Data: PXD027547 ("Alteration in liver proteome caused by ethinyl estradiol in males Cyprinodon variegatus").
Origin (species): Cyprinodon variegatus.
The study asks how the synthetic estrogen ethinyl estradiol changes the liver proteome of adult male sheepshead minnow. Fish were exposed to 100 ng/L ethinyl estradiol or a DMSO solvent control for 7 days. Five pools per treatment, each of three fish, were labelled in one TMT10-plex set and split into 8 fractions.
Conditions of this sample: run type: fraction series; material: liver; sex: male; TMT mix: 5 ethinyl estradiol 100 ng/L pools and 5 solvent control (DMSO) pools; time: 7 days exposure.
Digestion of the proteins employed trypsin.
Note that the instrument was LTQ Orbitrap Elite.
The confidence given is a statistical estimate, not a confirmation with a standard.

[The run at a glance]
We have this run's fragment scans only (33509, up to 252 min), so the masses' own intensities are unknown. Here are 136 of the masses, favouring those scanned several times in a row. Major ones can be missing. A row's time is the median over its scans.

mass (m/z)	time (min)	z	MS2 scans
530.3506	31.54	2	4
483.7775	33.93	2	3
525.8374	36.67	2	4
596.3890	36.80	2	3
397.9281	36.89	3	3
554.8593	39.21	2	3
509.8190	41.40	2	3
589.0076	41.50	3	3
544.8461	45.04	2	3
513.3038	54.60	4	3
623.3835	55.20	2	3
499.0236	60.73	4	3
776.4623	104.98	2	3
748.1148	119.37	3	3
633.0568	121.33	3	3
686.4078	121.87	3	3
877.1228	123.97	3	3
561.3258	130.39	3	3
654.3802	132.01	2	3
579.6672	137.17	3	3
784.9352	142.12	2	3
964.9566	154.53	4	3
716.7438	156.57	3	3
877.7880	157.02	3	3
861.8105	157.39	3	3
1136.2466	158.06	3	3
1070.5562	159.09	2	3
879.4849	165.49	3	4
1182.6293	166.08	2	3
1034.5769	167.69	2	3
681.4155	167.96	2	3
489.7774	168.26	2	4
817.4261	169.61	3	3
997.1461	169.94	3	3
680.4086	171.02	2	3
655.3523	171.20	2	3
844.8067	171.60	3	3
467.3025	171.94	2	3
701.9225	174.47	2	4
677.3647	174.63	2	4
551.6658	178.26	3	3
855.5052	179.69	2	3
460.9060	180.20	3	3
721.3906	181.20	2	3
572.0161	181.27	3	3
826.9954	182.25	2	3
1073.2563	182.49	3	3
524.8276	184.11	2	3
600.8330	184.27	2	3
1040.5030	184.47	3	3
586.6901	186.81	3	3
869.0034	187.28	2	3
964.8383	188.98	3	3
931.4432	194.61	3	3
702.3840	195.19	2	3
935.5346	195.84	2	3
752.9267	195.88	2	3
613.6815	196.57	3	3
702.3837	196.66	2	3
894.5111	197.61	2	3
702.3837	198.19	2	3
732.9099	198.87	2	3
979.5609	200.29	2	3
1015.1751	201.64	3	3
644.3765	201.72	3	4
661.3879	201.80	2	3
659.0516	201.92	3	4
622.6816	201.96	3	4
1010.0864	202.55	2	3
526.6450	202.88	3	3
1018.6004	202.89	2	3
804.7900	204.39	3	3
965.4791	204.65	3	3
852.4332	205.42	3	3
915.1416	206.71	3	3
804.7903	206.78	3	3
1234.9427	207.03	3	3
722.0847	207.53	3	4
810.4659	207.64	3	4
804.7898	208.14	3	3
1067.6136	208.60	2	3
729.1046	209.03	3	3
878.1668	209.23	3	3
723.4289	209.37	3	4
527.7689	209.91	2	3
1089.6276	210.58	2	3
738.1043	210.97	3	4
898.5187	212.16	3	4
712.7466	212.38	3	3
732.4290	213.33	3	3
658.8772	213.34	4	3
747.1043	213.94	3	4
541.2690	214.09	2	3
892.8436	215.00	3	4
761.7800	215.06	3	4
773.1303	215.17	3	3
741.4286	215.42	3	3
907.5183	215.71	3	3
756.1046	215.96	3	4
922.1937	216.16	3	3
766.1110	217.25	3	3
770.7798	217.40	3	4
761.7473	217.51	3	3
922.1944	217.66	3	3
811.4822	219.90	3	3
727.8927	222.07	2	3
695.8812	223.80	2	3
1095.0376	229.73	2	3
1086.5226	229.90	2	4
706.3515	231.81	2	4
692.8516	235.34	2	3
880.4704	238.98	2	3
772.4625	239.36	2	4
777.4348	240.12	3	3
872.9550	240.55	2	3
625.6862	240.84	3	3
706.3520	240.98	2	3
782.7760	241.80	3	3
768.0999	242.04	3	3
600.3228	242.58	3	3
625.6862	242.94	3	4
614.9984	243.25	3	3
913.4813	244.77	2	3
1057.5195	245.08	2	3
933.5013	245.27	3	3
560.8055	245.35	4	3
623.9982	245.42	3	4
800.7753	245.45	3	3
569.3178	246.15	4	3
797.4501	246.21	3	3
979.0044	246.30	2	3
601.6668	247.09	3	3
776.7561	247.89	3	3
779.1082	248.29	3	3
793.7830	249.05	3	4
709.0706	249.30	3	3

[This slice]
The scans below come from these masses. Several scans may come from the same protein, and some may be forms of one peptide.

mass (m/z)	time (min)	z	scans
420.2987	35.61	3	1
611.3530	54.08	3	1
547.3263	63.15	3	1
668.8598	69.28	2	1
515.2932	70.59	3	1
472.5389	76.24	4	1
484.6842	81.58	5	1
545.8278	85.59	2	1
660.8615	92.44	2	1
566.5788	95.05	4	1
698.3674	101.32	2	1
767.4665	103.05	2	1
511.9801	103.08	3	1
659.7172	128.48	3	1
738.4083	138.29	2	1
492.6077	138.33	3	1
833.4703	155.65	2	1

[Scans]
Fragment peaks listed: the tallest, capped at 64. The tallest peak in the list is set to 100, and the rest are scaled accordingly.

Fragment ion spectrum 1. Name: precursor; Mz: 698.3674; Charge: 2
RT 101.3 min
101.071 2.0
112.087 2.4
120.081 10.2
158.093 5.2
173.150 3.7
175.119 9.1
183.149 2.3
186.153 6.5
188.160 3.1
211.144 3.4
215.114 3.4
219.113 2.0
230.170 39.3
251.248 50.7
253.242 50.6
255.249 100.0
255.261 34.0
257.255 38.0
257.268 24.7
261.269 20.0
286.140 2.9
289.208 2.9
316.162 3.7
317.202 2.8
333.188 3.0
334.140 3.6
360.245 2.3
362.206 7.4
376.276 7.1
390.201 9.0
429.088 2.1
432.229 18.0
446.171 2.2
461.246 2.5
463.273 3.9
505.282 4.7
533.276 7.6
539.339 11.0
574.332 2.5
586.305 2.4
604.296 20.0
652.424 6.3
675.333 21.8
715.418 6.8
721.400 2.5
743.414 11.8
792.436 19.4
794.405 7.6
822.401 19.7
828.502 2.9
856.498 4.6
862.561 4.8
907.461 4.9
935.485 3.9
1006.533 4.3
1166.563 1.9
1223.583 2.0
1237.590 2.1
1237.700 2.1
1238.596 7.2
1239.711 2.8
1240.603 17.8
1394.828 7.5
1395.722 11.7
First choice: [TMT6plex]-C[Carbamidomethyl]VDAFIQTGR
Estimated probability: 99%
Assigned peaks:
Imm-Q: 101.071
Imm-R-NH3: 112.087
Imm-F: 120.081
y1-NH3: 158.093
y1: 175.119
y2-NH3: 215.114
whole tag: 230.170
internal VDA: 286.140
y3-NH3: 316.162
y3: 333.188
internal DAF: 334.140
a1: 362.206
b1: 390.201
y4: 461.246
y5: 574.332
b3: 604.296
b4: 675.333
y6: 721.400
y7: 792.436
a5: 794.405
b5: 822.401
y8: 907.461
b6: 935.485
y9: 1006.533
p: 1395.722

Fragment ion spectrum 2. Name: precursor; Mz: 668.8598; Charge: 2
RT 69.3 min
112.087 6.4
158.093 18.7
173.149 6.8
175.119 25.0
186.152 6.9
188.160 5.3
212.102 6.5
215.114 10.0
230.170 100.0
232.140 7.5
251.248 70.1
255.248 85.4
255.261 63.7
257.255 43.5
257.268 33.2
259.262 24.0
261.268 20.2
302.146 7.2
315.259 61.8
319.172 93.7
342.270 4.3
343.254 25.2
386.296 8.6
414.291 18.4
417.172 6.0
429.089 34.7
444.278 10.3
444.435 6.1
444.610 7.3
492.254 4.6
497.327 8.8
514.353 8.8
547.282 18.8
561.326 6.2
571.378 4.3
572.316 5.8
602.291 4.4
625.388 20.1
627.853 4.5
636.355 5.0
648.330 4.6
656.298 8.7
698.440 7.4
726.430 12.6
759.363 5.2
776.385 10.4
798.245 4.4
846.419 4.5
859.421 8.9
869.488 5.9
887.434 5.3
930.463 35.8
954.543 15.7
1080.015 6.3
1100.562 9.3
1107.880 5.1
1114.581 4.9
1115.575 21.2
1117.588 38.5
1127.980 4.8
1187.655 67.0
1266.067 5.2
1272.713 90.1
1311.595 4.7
First choice: [TMT6plex]-IAM[Oxidation]QTLDSGR
Estimated probability: 99%
Assigned peaks:
Imm-R-NH3: 112.087
y1-NH3: 158.093
y1: 175.119
y2-NH3: 215.114
whole tag: 230.170
y2: 232.140
y3-NH3: 302.146
a1: 315.259
y3: 319.172
b1: 343.254
a2: 386.296
b2: 414.291
y4-NH3: 417.172
b3-CH4SO: 497.327
y5: 547.282
b3: 561.326
b4-CH4SO: 625.388
y6: 648.330
b5-CH4SO: 726.430
y7-NH3: 759.363
y7: 776.385
y8-CH4SO: 859.421
y9-CH4SO: 930.463
b7-CH4SO: 954.543

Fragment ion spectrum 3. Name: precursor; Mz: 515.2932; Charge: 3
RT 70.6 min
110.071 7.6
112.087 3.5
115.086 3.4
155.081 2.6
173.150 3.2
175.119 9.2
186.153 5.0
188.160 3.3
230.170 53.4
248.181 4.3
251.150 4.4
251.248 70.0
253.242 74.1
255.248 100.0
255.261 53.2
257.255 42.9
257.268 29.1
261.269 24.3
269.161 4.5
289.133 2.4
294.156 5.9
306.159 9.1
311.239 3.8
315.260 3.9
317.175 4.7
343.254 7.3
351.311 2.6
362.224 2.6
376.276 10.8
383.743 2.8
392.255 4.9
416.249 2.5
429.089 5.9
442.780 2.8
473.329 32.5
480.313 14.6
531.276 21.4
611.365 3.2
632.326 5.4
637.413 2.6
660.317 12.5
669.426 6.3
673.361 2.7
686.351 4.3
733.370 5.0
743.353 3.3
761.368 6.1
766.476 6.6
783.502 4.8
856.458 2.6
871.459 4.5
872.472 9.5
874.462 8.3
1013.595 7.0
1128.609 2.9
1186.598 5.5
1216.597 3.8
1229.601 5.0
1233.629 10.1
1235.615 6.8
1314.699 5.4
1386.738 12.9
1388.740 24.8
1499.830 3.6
First choice: [TMT6plex]-WDETPGRPK[TMT6plex]
Estimated probability: 99%
Assigned peaks:
Imm-R-NH3: 112.087
whole tag: 230.170
y1: 376.276
y5-NH3^2: 383.743
y5^2: 392.255
b1: 416.249
y6^2: 442.780
y2: 473.329
b2: 531.276
a3: 632.326
b3: 660.317
y4-NH3: 669.426
a4: 733.370
b4-H2O: 743.353
b4: 761.368
y5-NH3: 766.476
y5: 783.502
y7: 1013.595

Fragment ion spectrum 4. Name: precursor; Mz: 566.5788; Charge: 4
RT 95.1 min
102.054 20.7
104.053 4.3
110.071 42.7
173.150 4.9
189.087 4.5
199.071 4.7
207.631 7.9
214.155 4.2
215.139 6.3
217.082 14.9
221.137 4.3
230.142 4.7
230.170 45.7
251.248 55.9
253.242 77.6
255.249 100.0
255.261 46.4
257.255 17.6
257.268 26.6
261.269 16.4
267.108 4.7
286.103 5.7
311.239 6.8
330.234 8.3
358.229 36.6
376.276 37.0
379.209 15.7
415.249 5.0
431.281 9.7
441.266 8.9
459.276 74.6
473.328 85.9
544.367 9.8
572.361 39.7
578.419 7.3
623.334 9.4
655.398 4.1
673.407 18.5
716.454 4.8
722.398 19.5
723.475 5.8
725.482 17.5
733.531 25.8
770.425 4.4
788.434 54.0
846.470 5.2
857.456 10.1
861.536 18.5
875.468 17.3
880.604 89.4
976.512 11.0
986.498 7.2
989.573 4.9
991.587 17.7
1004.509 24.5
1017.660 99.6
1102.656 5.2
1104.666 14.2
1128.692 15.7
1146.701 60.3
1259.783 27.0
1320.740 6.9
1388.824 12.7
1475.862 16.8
First choice: [TMT6plex]-QTLTDSELEHFK[TMT6plex]K[TMT6plex]
Estimated probability: 99%
Assigned peaks:
Imm-E: 102.054
Imm-H: 110.071
internal TD-CO: 189.087
internal TD-H2O: 199.071
internal TL: 215.139
internal TD: 217.082
whole tag: 230.170
internal EH: 267.108
a1: 330.234
b1: 358.229
y1: 376.276
a2: 431.281
b2-H2O: 441.266
b2: 459.276
a3: 544.367
b3: 572.361
b4-H2O: 655.398
b4: 673.407
y2: 733.531
b5-H2O: 770.425
b5: 788.434
y10^2: 846.470
b6-H2O: 857.456
b6: 875.468
y3: 880.604
a7: 976.512
b7-H2O: 986.498
b7: 1004.509
y4: 1017.660
y5-H2O: 1128.692
y5: 1146.701
y6: 1259.783
y7: 1388.824
y8: 1475.862

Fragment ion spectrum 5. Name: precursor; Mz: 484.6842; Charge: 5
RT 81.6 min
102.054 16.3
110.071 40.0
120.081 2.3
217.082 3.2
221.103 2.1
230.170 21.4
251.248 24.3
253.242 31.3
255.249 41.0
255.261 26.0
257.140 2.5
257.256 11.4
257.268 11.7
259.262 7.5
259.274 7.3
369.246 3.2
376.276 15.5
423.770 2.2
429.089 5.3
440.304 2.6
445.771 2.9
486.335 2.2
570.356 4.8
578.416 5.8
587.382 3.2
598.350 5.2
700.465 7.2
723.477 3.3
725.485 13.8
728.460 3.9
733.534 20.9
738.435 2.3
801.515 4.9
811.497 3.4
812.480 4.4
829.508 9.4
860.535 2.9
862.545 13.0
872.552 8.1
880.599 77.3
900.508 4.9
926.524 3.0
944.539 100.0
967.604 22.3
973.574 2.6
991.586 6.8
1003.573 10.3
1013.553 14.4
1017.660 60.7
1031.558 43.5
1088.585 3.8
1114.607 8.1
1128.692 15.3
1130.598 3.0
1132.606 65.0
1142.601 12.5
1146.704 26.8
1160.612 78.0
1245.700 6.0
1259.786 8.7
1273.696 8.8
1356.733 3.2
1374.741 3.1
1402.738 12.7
Compared with scan 4, this peptide measures about 156.10 Da heavier. The peaks in common include scan 4's y1, y2, y3, y4, y5 and y6. Moved by the same mass: scan 4's b3 to 728.460 (b4 here), b4 to 829.508 (b5 here), b5 to 944.539 (b6 here), b7 to 1160.612 (b8 here).
First choice: [TMT6plex]-RQTLTDSELEHFK[TMT6plex]K[TMT6plex]
Estimated probability: 99%
Assigned peaks:
Imm-E: 102.054
Imm-H: 110.071
Imm-F: 120.081
internal TD: 217.082
whole tag: 230.170
y1: 376.276
a2: 486.335
a3: 587.382
b3-NH3: 598.350
a4: 700.465
b4: 728.460
y2: 733.534
y8^2: 738.435
a5: 801.515
b5-H2O: 811.497
b5-NH3: 812.480
b5: 829.508
y3: 880.599
b6-H2O: 926.524
b6: 944.539
b7-H2O: 1013.553
y4: 1017.660
y5-H2O: 1128.692
b8-H2O: 1142.601
y5: 1146.704
b8: 1160.612
a9: 1245.700
y6: 1259.786
b9: 1273.696
a10: 1374.741
b10: 1402.738

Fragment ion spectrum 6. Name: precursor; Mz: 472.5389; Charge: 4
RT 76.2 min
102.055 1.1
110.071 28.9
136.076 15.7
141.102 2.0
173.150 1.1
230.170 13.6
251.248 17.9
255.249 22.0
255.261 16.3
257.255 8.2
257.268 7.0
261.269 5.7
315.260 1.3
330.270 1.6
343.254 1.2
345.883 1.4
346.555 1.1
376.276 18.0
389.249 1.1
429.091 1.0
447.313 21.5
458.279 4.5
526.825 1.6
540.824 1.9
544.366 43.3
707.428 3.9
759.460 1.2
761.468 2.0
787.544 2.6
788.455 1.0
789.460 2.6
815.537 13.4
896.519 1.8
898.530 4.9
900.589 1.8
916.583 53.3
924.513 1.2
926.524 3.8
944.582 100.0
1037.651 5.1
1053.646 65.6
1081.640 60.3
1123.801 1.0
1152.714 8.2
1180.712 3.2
First choice: [TMT6plex]-LDK[TMT6plex]EHVYPAK[TMT6plex]
Estimated probability: 99%
Assigned peaks:
Imm-E: 102.055
Imm-H: 110.071
Imm-Y: 136.076
whole tag: 230.170
a1: 315.260
b1: 343.254
y1: 376.276
y2: 447.313
b2: 458.279
y3: 544.366
y4: 707.428
a3: 787.544
b3: 815.537
a4: 916.583
y6-NH3: 926.524
b4: 944.582
a5: 1053.646
b5: 1081.640
a6: 1152.714
b6: 1180.712

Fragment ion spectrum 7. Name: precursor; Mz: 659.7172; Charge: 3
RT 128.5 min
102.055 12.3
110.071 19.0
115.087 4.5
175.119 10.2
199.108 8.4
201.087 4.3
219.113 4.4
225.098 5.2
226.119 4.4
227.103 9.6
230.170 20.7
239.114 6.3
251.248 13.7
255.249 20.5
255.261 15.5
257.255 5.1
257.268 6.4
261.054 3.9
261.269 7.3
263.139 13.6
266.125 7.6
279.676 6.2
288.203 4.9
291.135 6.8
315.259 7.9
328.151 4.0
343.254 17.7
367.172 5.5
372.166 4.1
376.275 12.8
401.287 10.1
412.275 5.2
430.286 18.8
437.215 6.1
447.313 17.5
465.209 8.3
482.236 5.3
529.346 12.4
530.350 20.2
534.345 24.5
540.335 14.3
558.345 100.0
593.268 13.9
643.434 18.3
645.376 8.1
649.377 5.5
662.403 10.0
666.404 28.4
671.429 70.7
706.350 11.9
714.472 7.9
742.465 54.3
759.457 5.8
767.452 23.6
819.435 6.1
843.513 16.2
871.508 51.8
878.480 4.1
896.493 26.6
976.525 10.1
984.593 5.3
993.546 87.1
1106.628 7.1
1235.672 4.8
First choice: [TMT6plex]-LSQLAELPETHQLLR
Estimated probability: 99%
Assigned peaks:
Imm-E: 102.055
Imm-H: 110.071
y1: 175.119
internal PE-CO: 199.108
internal AE: 201.087
internal PE: 227.103
whole tag: 230.170
internal TH: 239.114
internal HQ: 266.125
y2: 288.203
a1: 315.259
internal PET: 328.151
b1: 343.254
internal THQ: 367.172
y3: 401.287
b2-H2O: 412.275
b2: 430.286
internal PETH: 465.209
y4: 529.346
a3: 530.350
b3-H2O: 540.335
b3: 558.345
internal PETHQ: 593.268
a4: 643.434
y5-NH3: 649.377
y5: 666.404
b4: 671.429
internal PETHQL: 706.350
a5: 714.472
b5: 742.465
y6: 767.452
a6: 843.513
b6: 871.508
y7-H2O: 878.480
y7: 896.493
y8-NH3: 976.525
b7: 984.593
y8: 993.546
y9: 1106.628
y10: 1235.672

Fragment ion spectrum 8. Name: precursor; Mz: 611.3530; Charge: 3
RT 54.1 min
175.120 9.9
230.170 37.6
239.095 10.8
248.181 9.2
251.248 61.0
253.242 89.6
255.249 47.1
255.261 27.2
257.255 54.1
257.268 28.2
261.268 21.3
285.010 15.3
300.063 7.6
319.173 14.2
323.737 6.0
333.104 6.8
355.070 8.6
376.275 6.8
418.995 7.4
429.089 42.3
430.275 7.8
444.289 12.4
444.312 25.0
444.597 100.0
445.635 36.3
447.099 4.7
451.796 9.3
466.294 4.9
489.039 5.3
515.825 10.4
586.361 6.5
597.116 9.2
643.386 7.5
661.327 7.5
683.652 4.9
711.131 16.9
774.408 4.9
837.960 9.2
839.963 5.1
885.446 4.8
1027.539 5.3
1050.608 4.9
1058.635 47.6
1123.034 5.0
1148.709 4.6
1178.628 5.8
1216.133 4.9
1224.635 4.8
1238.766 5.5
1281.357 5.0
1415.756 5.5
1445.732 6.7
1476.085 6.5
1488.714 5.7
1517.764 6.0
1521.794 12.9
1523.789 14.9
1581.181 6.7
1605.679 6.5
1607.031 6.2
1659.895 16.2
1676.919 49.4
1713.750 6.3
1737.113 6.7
First choice: [TMT6plex]-SK[TMT6plex]QGAQINVEGSR
Estimated probability: 75%
Assigned peaks:
y1: 175.120
whole tag: 230.170
y3: 319.173
b4^2: 430.275
b7^2: 586.361
b8^2: 643.386
y6: 661.327
y7: 774.408
y8-NH3: 885.446
b6: 1058.635

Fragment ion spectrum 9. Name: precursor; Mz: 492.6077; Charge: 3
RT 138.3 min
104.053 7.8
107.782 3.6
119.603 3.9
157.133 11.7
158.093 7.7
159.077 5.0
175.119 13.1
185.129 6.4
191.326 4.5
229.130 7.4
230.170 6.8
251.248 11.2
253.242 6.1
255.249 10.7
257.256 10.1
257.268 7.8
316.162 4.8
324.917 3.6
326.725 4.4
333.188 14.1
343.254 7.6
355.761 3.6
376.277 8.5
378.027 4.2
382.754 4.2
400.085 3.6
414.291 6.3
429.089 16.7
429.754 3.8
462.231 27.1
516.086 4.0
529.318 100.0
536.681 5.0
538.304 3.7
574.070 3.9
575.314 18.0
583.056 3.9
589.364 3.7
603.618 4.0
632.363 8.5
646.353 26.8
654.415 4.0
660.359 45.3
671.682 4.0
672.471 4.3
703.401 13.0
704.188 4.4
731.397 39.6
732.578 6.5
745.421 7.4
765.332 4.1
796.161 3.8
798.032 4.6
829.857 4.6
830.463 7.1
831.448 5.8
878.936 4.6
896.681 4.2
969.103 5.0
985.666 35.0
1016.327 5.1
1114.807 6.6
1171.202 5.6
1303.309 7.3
First choice: [TMT6plex]-LADMAVAIESAR
Estimated probability: 99%
Assigned peaks:
Imm-M: 104.053
internal AI-CO: 157.133
y1-NH3: 158.093
internal SA: 159.077
y1: 175.119
internal AI: 185.129
y2-NH3: 229.130
whole tag: 230.170
y3-NH3: 316.162
y3: 333.188
b1: 343.254
b2: 414.291
y4: 462.231
b3: 529.318
y5: 575.314
a4: 632.363
y6: 646.353
b4: 660.359
a5: 703.401
b5: 731.397
y7: 745.421
b6: 830.463

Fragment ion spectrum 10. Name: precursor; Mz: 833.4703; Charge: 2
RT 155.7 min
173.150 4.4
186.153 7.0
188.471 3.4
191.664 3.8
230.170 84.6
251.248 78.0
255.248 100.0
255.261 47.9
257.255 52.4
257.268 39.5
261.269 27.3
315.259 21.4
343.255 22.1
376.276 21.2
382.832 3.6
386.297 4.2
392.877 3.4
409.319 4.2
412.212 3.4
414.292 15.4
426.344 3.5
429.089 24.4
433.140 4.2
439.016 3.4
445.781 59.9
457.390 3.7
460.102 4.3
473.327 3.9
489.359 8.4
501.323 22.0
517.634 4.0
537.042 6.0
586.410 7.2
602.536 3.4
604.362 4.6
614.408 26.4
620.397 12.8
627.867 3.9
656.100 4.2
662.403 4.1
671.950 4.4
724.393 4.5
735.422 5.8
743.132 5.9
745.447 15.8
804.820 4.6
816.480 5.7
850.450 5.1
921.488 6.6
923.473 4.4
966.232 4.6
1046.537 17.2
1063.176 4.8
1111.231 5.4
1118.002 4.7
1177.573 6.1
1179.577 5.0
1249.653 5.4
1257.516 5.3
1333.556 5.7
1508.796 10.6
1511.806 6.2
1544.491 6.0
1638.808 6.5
First choice: [TMT6plex]-LASLMADDMLK[TMT6plex]
Estimated probability: 99%
Assigned peaks:
whole tag: 230.170
a1: 315.259
b1: 343.255
y1: 376.276
a2: 386.297
b2: 414.292
internal MADD: 433.140
a3: 473.327
y2: 489.359
b3: 501.323
a4: 586.410
b4: 614.408
y3: 620.397
y4: 735.422
b5: 745.447
b6: 816.480
y5: 850.450
y6: 921.488
b8: 1046.537
b9: 1177.573

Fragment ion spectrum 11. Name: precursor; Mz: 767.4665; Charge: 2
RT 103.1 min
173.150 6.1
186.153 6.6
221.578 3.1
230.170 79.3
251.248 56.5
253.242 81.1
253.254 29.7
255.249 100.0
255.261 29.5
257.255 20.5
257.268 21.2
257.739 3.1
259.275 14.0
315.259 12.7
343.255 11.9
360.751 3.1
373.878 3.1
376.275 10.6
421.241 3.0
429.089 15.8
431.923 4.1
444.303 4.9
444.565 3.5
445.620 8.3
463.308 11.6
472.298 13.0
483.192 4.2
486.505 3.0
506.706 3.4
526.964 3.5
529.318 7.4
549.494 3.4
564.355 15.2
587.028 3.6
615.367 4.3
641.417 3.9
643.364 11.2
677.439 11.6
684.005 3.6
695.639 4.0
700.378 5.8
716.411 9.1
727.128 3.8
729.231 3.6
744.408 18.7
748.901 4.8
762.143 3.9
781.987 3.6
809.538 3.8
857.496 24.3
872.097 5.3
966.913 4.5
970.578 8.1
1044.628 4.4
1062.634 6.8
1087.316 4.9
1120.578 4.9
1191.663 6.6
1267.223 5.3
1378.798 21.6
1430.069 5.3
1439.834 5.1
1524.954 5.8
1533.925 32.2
First choice: [TMT6plex]-IEGNTLITSK[TMT6plex]
Estimated probability: 99%
Assigned peaks:
whole tag: 230.170
a1: 315.259
b1: 343.255
y1: 376.275
a2: 444.303
y2: 463.308
b2: 472.298
b3: 529.318
y3: 564.355
a4: 615.367
b4: 643.364
y4: 677.439
a5: 716.411
b5: 744.408
b6: 857.496
b7: 970.578
y8-H2O: 1044.628
y8: 1062.634
p: 1533.925

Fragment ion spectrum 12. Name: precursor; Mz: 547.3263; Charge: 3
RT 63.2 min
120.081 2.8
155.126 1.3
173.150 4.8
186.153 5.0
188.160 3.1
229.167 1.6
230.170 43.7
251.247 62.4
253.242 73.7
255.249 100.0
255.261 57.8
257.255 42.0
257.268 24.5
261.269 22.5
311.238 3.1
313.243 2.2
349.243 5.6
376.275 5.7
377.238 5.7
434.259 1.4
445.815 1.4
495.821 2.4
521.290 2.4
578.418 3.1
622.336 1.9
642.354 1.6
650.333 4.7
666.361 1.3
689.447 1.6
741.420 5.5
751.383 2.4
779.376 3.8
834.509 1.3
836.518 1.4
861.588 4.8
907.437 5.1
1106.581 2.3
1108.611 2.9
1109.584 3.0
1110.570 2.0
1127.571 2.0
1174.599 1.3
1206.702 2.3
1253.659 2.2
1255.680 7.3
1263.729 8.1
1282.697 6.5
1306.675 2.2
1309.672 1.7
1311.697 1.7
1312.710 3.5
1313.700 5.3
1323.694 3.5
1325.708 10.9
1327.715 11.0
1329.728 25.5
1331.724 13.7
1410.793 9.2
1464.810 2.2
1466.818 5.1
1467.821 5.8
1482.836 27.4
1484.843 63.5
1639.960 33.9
First choice: [TMT6plex]-FGSEEQK[TMT6plex]K[TMT6plex]
Estimated probability: 90%
Assigned peaks:
Imm-F: 120.081
whole tag: 230.170
a1: 349.243
y1: 376.275
b1: 377.238
b2: 434.259
y4^2: 495.821
b3: 521.290
a4: 622.336
b4: 650.333
a5: 751.383
b5: 779.376
y3: 861.588
b6: 907.437
y6: 1206.702
y7: 1263.729
p: 1639.960

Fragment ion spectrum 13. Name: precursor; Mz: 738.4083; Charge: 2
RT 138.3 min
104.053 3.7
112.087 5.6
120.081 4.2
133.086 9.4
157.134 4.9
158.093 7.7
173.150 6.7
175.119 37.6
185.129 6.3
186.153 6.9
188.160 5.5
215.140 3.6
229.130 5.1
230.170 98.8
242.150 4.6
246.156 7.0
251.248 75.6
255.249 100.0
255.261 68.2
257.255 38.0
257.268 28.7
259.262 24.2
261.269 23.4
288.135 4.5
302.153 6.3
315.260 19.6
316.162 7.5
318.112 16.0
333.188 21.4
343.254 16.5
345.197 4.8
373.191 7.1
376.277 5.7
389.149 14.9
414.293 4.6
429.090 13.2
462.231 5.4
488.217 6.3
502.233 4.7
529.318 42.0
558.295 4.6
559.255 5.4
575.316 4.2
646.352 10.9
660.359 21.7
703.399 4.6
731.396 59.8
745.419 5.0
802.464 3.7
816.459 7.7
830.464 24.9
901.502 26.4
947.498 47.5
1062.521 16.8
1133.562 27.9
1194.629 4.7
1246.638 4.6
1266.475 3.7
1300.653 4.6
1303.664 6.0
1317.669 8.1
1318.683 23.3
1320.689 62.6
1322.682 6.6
Same neutral mass as scan 9, in a different charge state and at about the same time. Recurring here: scan 9's b5, b6, y1, y3, y4, y5, y6 and y7.
First choice: [TMT6plex]-LADMAVAIESAR
Estimated probability: 99%
Assigned peaks:
Imm-M: 104.053
Imm-R-NH3: 112.087
y1-NH3: 158.093
y1: 175.119
y2-NH3: 229.130
whole tag: 230.170
internal AVA: 242.150
y2: 246.156
internal MAV: 302.153
a1: 315.260
y3-NH3: 316.162
internal ADM: 318.112
y3: 333.188
b1: 343.254
internal MAVA: 373.191
internal ADMA: 389.149
b2: 414.293
y4: 462.231
b3: 529.318
y5: 575.316
y6: 646.352
b4: 660.359
a5: 703.399
b5: 731.396
y7: 745.419
y8: 816.459
b6: 830.464
b7: 901.502
y9: 947.498
y10: 1062.521
y11: 1133.562

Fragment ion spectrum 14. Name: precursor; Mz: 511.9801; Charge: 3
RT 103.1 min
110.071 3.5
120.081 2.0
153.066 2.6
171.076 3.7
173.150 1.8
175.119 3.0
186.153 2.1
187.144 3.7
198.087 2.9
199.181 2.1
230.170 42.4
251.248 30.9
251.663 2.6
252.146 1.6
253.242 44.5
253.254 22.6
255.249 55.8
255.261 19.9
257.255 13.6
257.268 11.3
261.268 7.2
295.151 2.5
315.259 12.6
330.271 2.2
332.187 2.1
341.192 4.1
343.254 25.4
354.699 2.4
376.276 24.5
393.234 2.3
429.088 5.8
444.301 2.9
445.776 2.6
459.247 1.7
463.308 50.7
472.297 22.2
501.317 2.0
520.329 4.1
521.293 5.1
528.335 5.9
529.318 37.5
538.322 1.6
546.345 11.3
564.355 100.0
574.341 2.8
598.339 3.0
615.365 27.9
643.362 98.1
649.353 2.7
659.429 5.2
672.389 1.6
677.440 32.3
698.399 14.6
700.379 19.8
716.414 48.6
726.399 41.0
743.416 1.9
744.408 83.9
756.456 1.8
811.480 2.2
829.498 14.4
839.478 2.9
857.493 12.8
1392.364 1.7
The same neutral mass as scan 11, in a different charge state and at about the same time. Recurring here: scan 11's b3, b4, b5, b6, y1, y2, y3 and y4.
First choice: [TMT6plex]-IEGNTLITSK[TMT6plex]
Estimated probability: 99%
Assigned peaks:
whole tag: 230.170
a1: 315.259
b1: 343.254
y1: 376.276
a2: 444.301
y2: 463.308
b2: 472.297
b3: 529.318
y3-H2O: 546.345
y3: 564.355
a4: 615.365
b4: 643.362
y4-H2O: 659.429
y4: 677.440
a5: 716.414
b5-H2O: 726.399
b5: 744.408
a6: 829.498
b6-H2O: 839.478
b6: 857.493

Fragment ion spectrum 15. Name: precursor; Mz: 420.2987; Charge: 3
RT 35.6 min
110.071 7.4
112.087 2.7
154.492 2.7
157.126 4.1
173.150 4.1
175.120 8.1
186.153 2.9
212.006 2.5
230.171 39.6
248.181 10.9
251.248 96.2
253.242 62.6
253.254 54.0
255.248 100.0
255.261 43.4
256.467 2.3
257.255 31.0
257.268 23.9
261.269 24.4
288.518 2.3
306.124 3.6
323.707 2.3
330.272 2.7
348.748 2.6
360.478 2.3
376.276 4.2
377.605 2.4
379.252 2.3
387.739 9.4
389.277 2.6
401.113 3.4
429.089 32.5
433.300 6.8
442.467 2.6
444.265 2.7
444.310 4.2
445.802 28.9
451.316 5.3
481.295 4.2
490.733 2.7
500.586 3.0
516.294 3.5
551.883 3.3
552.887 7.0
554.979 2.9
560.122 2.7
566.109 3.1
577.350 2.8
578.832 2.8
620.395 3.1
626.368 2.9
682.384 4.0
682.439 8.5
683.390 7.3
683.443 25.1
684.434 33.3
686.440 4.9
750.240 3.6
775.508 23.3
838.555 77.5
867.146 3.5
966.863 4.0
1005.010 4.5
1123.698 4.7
First choice: unknown

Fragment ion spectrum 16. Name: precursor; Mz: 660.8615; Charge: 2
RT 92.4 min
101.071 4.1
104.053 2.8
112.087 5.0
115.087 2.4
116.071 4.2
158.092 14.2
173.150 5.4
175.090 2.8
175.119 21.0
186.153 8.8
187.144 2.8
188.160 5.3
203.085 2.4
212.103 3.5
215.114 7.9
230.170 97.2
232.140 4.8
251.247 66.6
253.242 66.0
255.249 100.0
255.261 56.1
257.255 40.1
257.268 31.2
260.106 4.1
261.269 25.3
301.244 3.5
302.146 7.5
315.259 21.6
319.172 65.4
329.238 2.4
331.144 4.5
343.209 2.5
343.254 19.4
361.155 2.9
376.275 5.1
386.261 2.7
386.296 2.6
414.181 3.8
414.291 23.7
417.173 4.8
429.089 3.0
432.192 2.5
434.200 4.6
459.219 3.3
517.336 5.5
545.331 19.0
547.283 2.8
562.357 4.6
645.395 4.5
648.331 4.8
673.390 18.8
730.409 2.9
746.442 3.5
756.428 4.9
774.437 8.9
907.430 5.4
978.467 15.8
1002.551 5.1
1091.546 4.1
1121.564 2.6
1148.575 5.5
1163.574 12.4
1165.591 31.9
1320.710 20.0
Against scan 2, the neutral mass is about 16.00 Da lighter. Shared peaks include scan 2's b1, b2, y1, y2, y3, y5 and y6. Moved by the same mass: scan 2's b3 to 545.331.
First choice: [TMT6plex]-IAMQTLDSGR
Estimated probability: 99%
Assigned peaks:
Imm-Q: 101.071
Imm-M: 104.053
Imm-R-NH3: 112.087
y1-NH3: 158.092
y1: 175.119
y2-NH3: 215.114
whole tag: 230.170
y2: 232.140
y3-NH3: 302.146
a1: 315.259
y3: 319.172
internal AMQ: 331.144
b1: 343.254
internal MQT: 361.155
a2: 386.296
b2: 414.291
y4-NH3: 417.173
internal AMQT: 432.192
y4: 434.200
a3: 517.336
b3: 545.331
y5: 547.283
a4: 645.395
y6: 648.331
b4: 673.390
a5: 746.442
b5-H2O: 756.428
b5: 774.437
y8: 907.430
y9: 978.467
b7: 1002.551
p: 1320.710

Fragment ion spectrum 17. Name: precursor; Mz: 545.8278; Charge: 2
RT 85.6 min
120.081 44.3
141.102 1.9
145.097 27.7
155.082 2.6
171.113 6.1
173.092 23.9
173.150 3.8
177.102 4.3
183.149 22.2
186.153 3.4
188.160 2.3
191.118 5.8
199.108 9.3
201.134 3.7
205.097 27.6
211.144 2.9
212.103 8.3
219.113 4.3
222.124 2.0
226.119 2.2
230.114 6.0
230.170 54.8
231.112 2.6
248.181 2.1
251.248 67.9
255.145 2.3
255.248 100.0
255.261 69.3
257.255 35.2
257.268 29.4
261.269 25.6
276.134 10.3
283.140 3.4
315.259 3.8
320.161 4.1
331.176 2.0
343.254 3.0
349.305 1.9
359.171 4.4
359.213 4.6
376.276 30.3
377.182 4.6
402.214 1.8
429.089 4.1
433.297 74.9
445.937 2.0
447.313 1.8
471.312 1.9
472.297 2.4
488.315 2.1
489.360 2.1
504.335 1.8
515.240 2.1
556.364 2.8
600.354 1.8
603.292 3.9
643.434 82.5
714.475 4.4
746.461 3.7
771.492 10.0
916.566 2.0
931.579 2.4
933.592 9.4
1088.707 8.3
First choice: TAFGAPIGK[TMT6plex]
Estimated probability: 99%
Assigned peaks:
Imm-F: 120.081
a2: 145.097
b2-H2O: 155.082
b2: 173.092
internal GAP: 226.119
whole tag: 230.170
internal AFG: 276.134
b3: 320.161
b4-H2O: 359.171
y1: 376.276
b4: 377.182
y2: 433.297
y4: 643.434
y5: 714.475
y6: 771.492

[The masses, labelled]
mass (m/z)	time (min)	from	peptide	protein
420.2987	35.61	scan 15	unknown	-
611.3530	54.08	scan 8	[TMT6plex]-SK[TMT6plex]QGAQINVEGSR (uncertain)	2-amino-3-ketobutyrate coenzyme A ligase, mitochondrial (A0A3Q2C8Y7), if the peptide is right
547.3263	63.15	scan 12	[TMT6plex]-FGSEEQK[TMT6plex]K[TMT6plex]	Short-chain specific acyl-CoA dehydrogenase, mitochondrial (A0A3Q2CNT5)
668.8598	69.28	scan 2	[TMT6plex]-IAM[Oxidation]QTLDSGR	Short-chain specific acyl-CoA dehydrogenase, mitochondrial (A0A3Q2CNT5)
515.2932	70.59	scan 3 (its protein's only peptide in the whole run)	[TMT6plex]-WDETPGRPK[TMT6plex]	Splicing factor 3B subunit 1 (A0A3Q2CCI5) (rests on one peptide)
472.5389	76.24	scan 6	[TMT6plex]-LDK[TMT6plex]EHVYPAK[TMT6plex]	Short-chain specific acyl-CoA dehydrogenase, mitochondrial (A0A3Q2CNT5)
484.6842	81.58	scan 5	[TMT6plex]-RQTLTDSELEHFK[TMT6plex]K[TMT6plex]	Saxitoxin and tetrodotoxin-binding protein 2-like (A0A3Q2C8W8)
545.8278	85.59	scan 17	TAFGAPIGK[TMT6plex]	Short-chain specific acyl-CoA dehydrogenase, mitochondrial (A0A3Q2CNT5)
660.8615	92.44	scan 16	[TMT6plex]-IAMQTLDSGR	Short-chain specific acyl-CoA dehydrogenase, mitochondrial (A0A3Q2CNT5)
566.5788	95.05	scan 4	[TMT6plex]-QTLTDSELEHFK[TMT6plex]K[TMT6plex]	Saxitoxin and tetrodotoxin-binding protein 2-like (A0A3Q2C8W8)
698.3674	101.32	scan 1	[TMT6plex]-C[Carbamidomethyl]VDAFIQTGR	2-amino-3-ketobutyrate coenzyme A ligase, mitochondrial (A0A3Q2C8Y7)
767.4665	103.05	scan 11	[TMT6plex]-IEGNTLITSK[TMT6plex]	Saxitoxin and tetrodotoxin-binding protein 2-like (A0A3Q2C8W8)
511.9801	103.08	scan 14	[TMT6plex]-IEGNTLITSK[TMT6plex]	Saxitoxin and tetrodotoxin-binding protein 2-like (A0A3Q2C8W8)
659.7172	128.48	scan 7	[TMT6plex]-LSQLAELPETHQLLR	Short-chain specific acyl-CoA dehydrogenase, mitochondrial (A0A3Q2CNT5)
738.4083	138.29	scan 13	[TMT6plex]-LADMAVAIESAR	Short-chain specific acyl-CoA dehydrogenase, mitochondrial (A0A3Q2CNT5)
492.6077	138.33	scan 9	[TMT6plex]-LADMAVAIESAR	Short-chain specific acyl-CoA dehydrogenase, mitochondrial (A0A3Q2CNT5)
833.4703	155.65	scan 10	[TMT6plex]-LASLMADDMLK[TMT6plex]	2-amino-3-ketobutyrate coenzyme A ligase, mitochondrial (A0A3Q2C8Y7)

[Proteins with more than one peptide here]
- Scans 1 and 10: 2 peptides of 2-amino-3-ketobutyrate coenzyme A ligase, mitochondrial (A0A3Q2C8Y7). These scans cover residues 366-376 and 412-421 of its 427 residues. Scan 8 may belong here too.
- Scans 2, 6, 7, 9, 12, 13, 16 and 17: 6 peptides of Short-chain specific acyl-CoA dehydrogenase, mitochondrial (A0A3Q2CNT5). These scans cover residues 27-41, 59-68, 129-136, 262-271, 297-305 and 313-324 of its 411 residues.
- Scans 4, 5, 11 and 14: 3 peptides of Saxitoxin and tetrodotoxin-binding protein 2-like (A0A3Q2C8W8). These scans cover residues 101-110 and 167-180 of its 214 residues.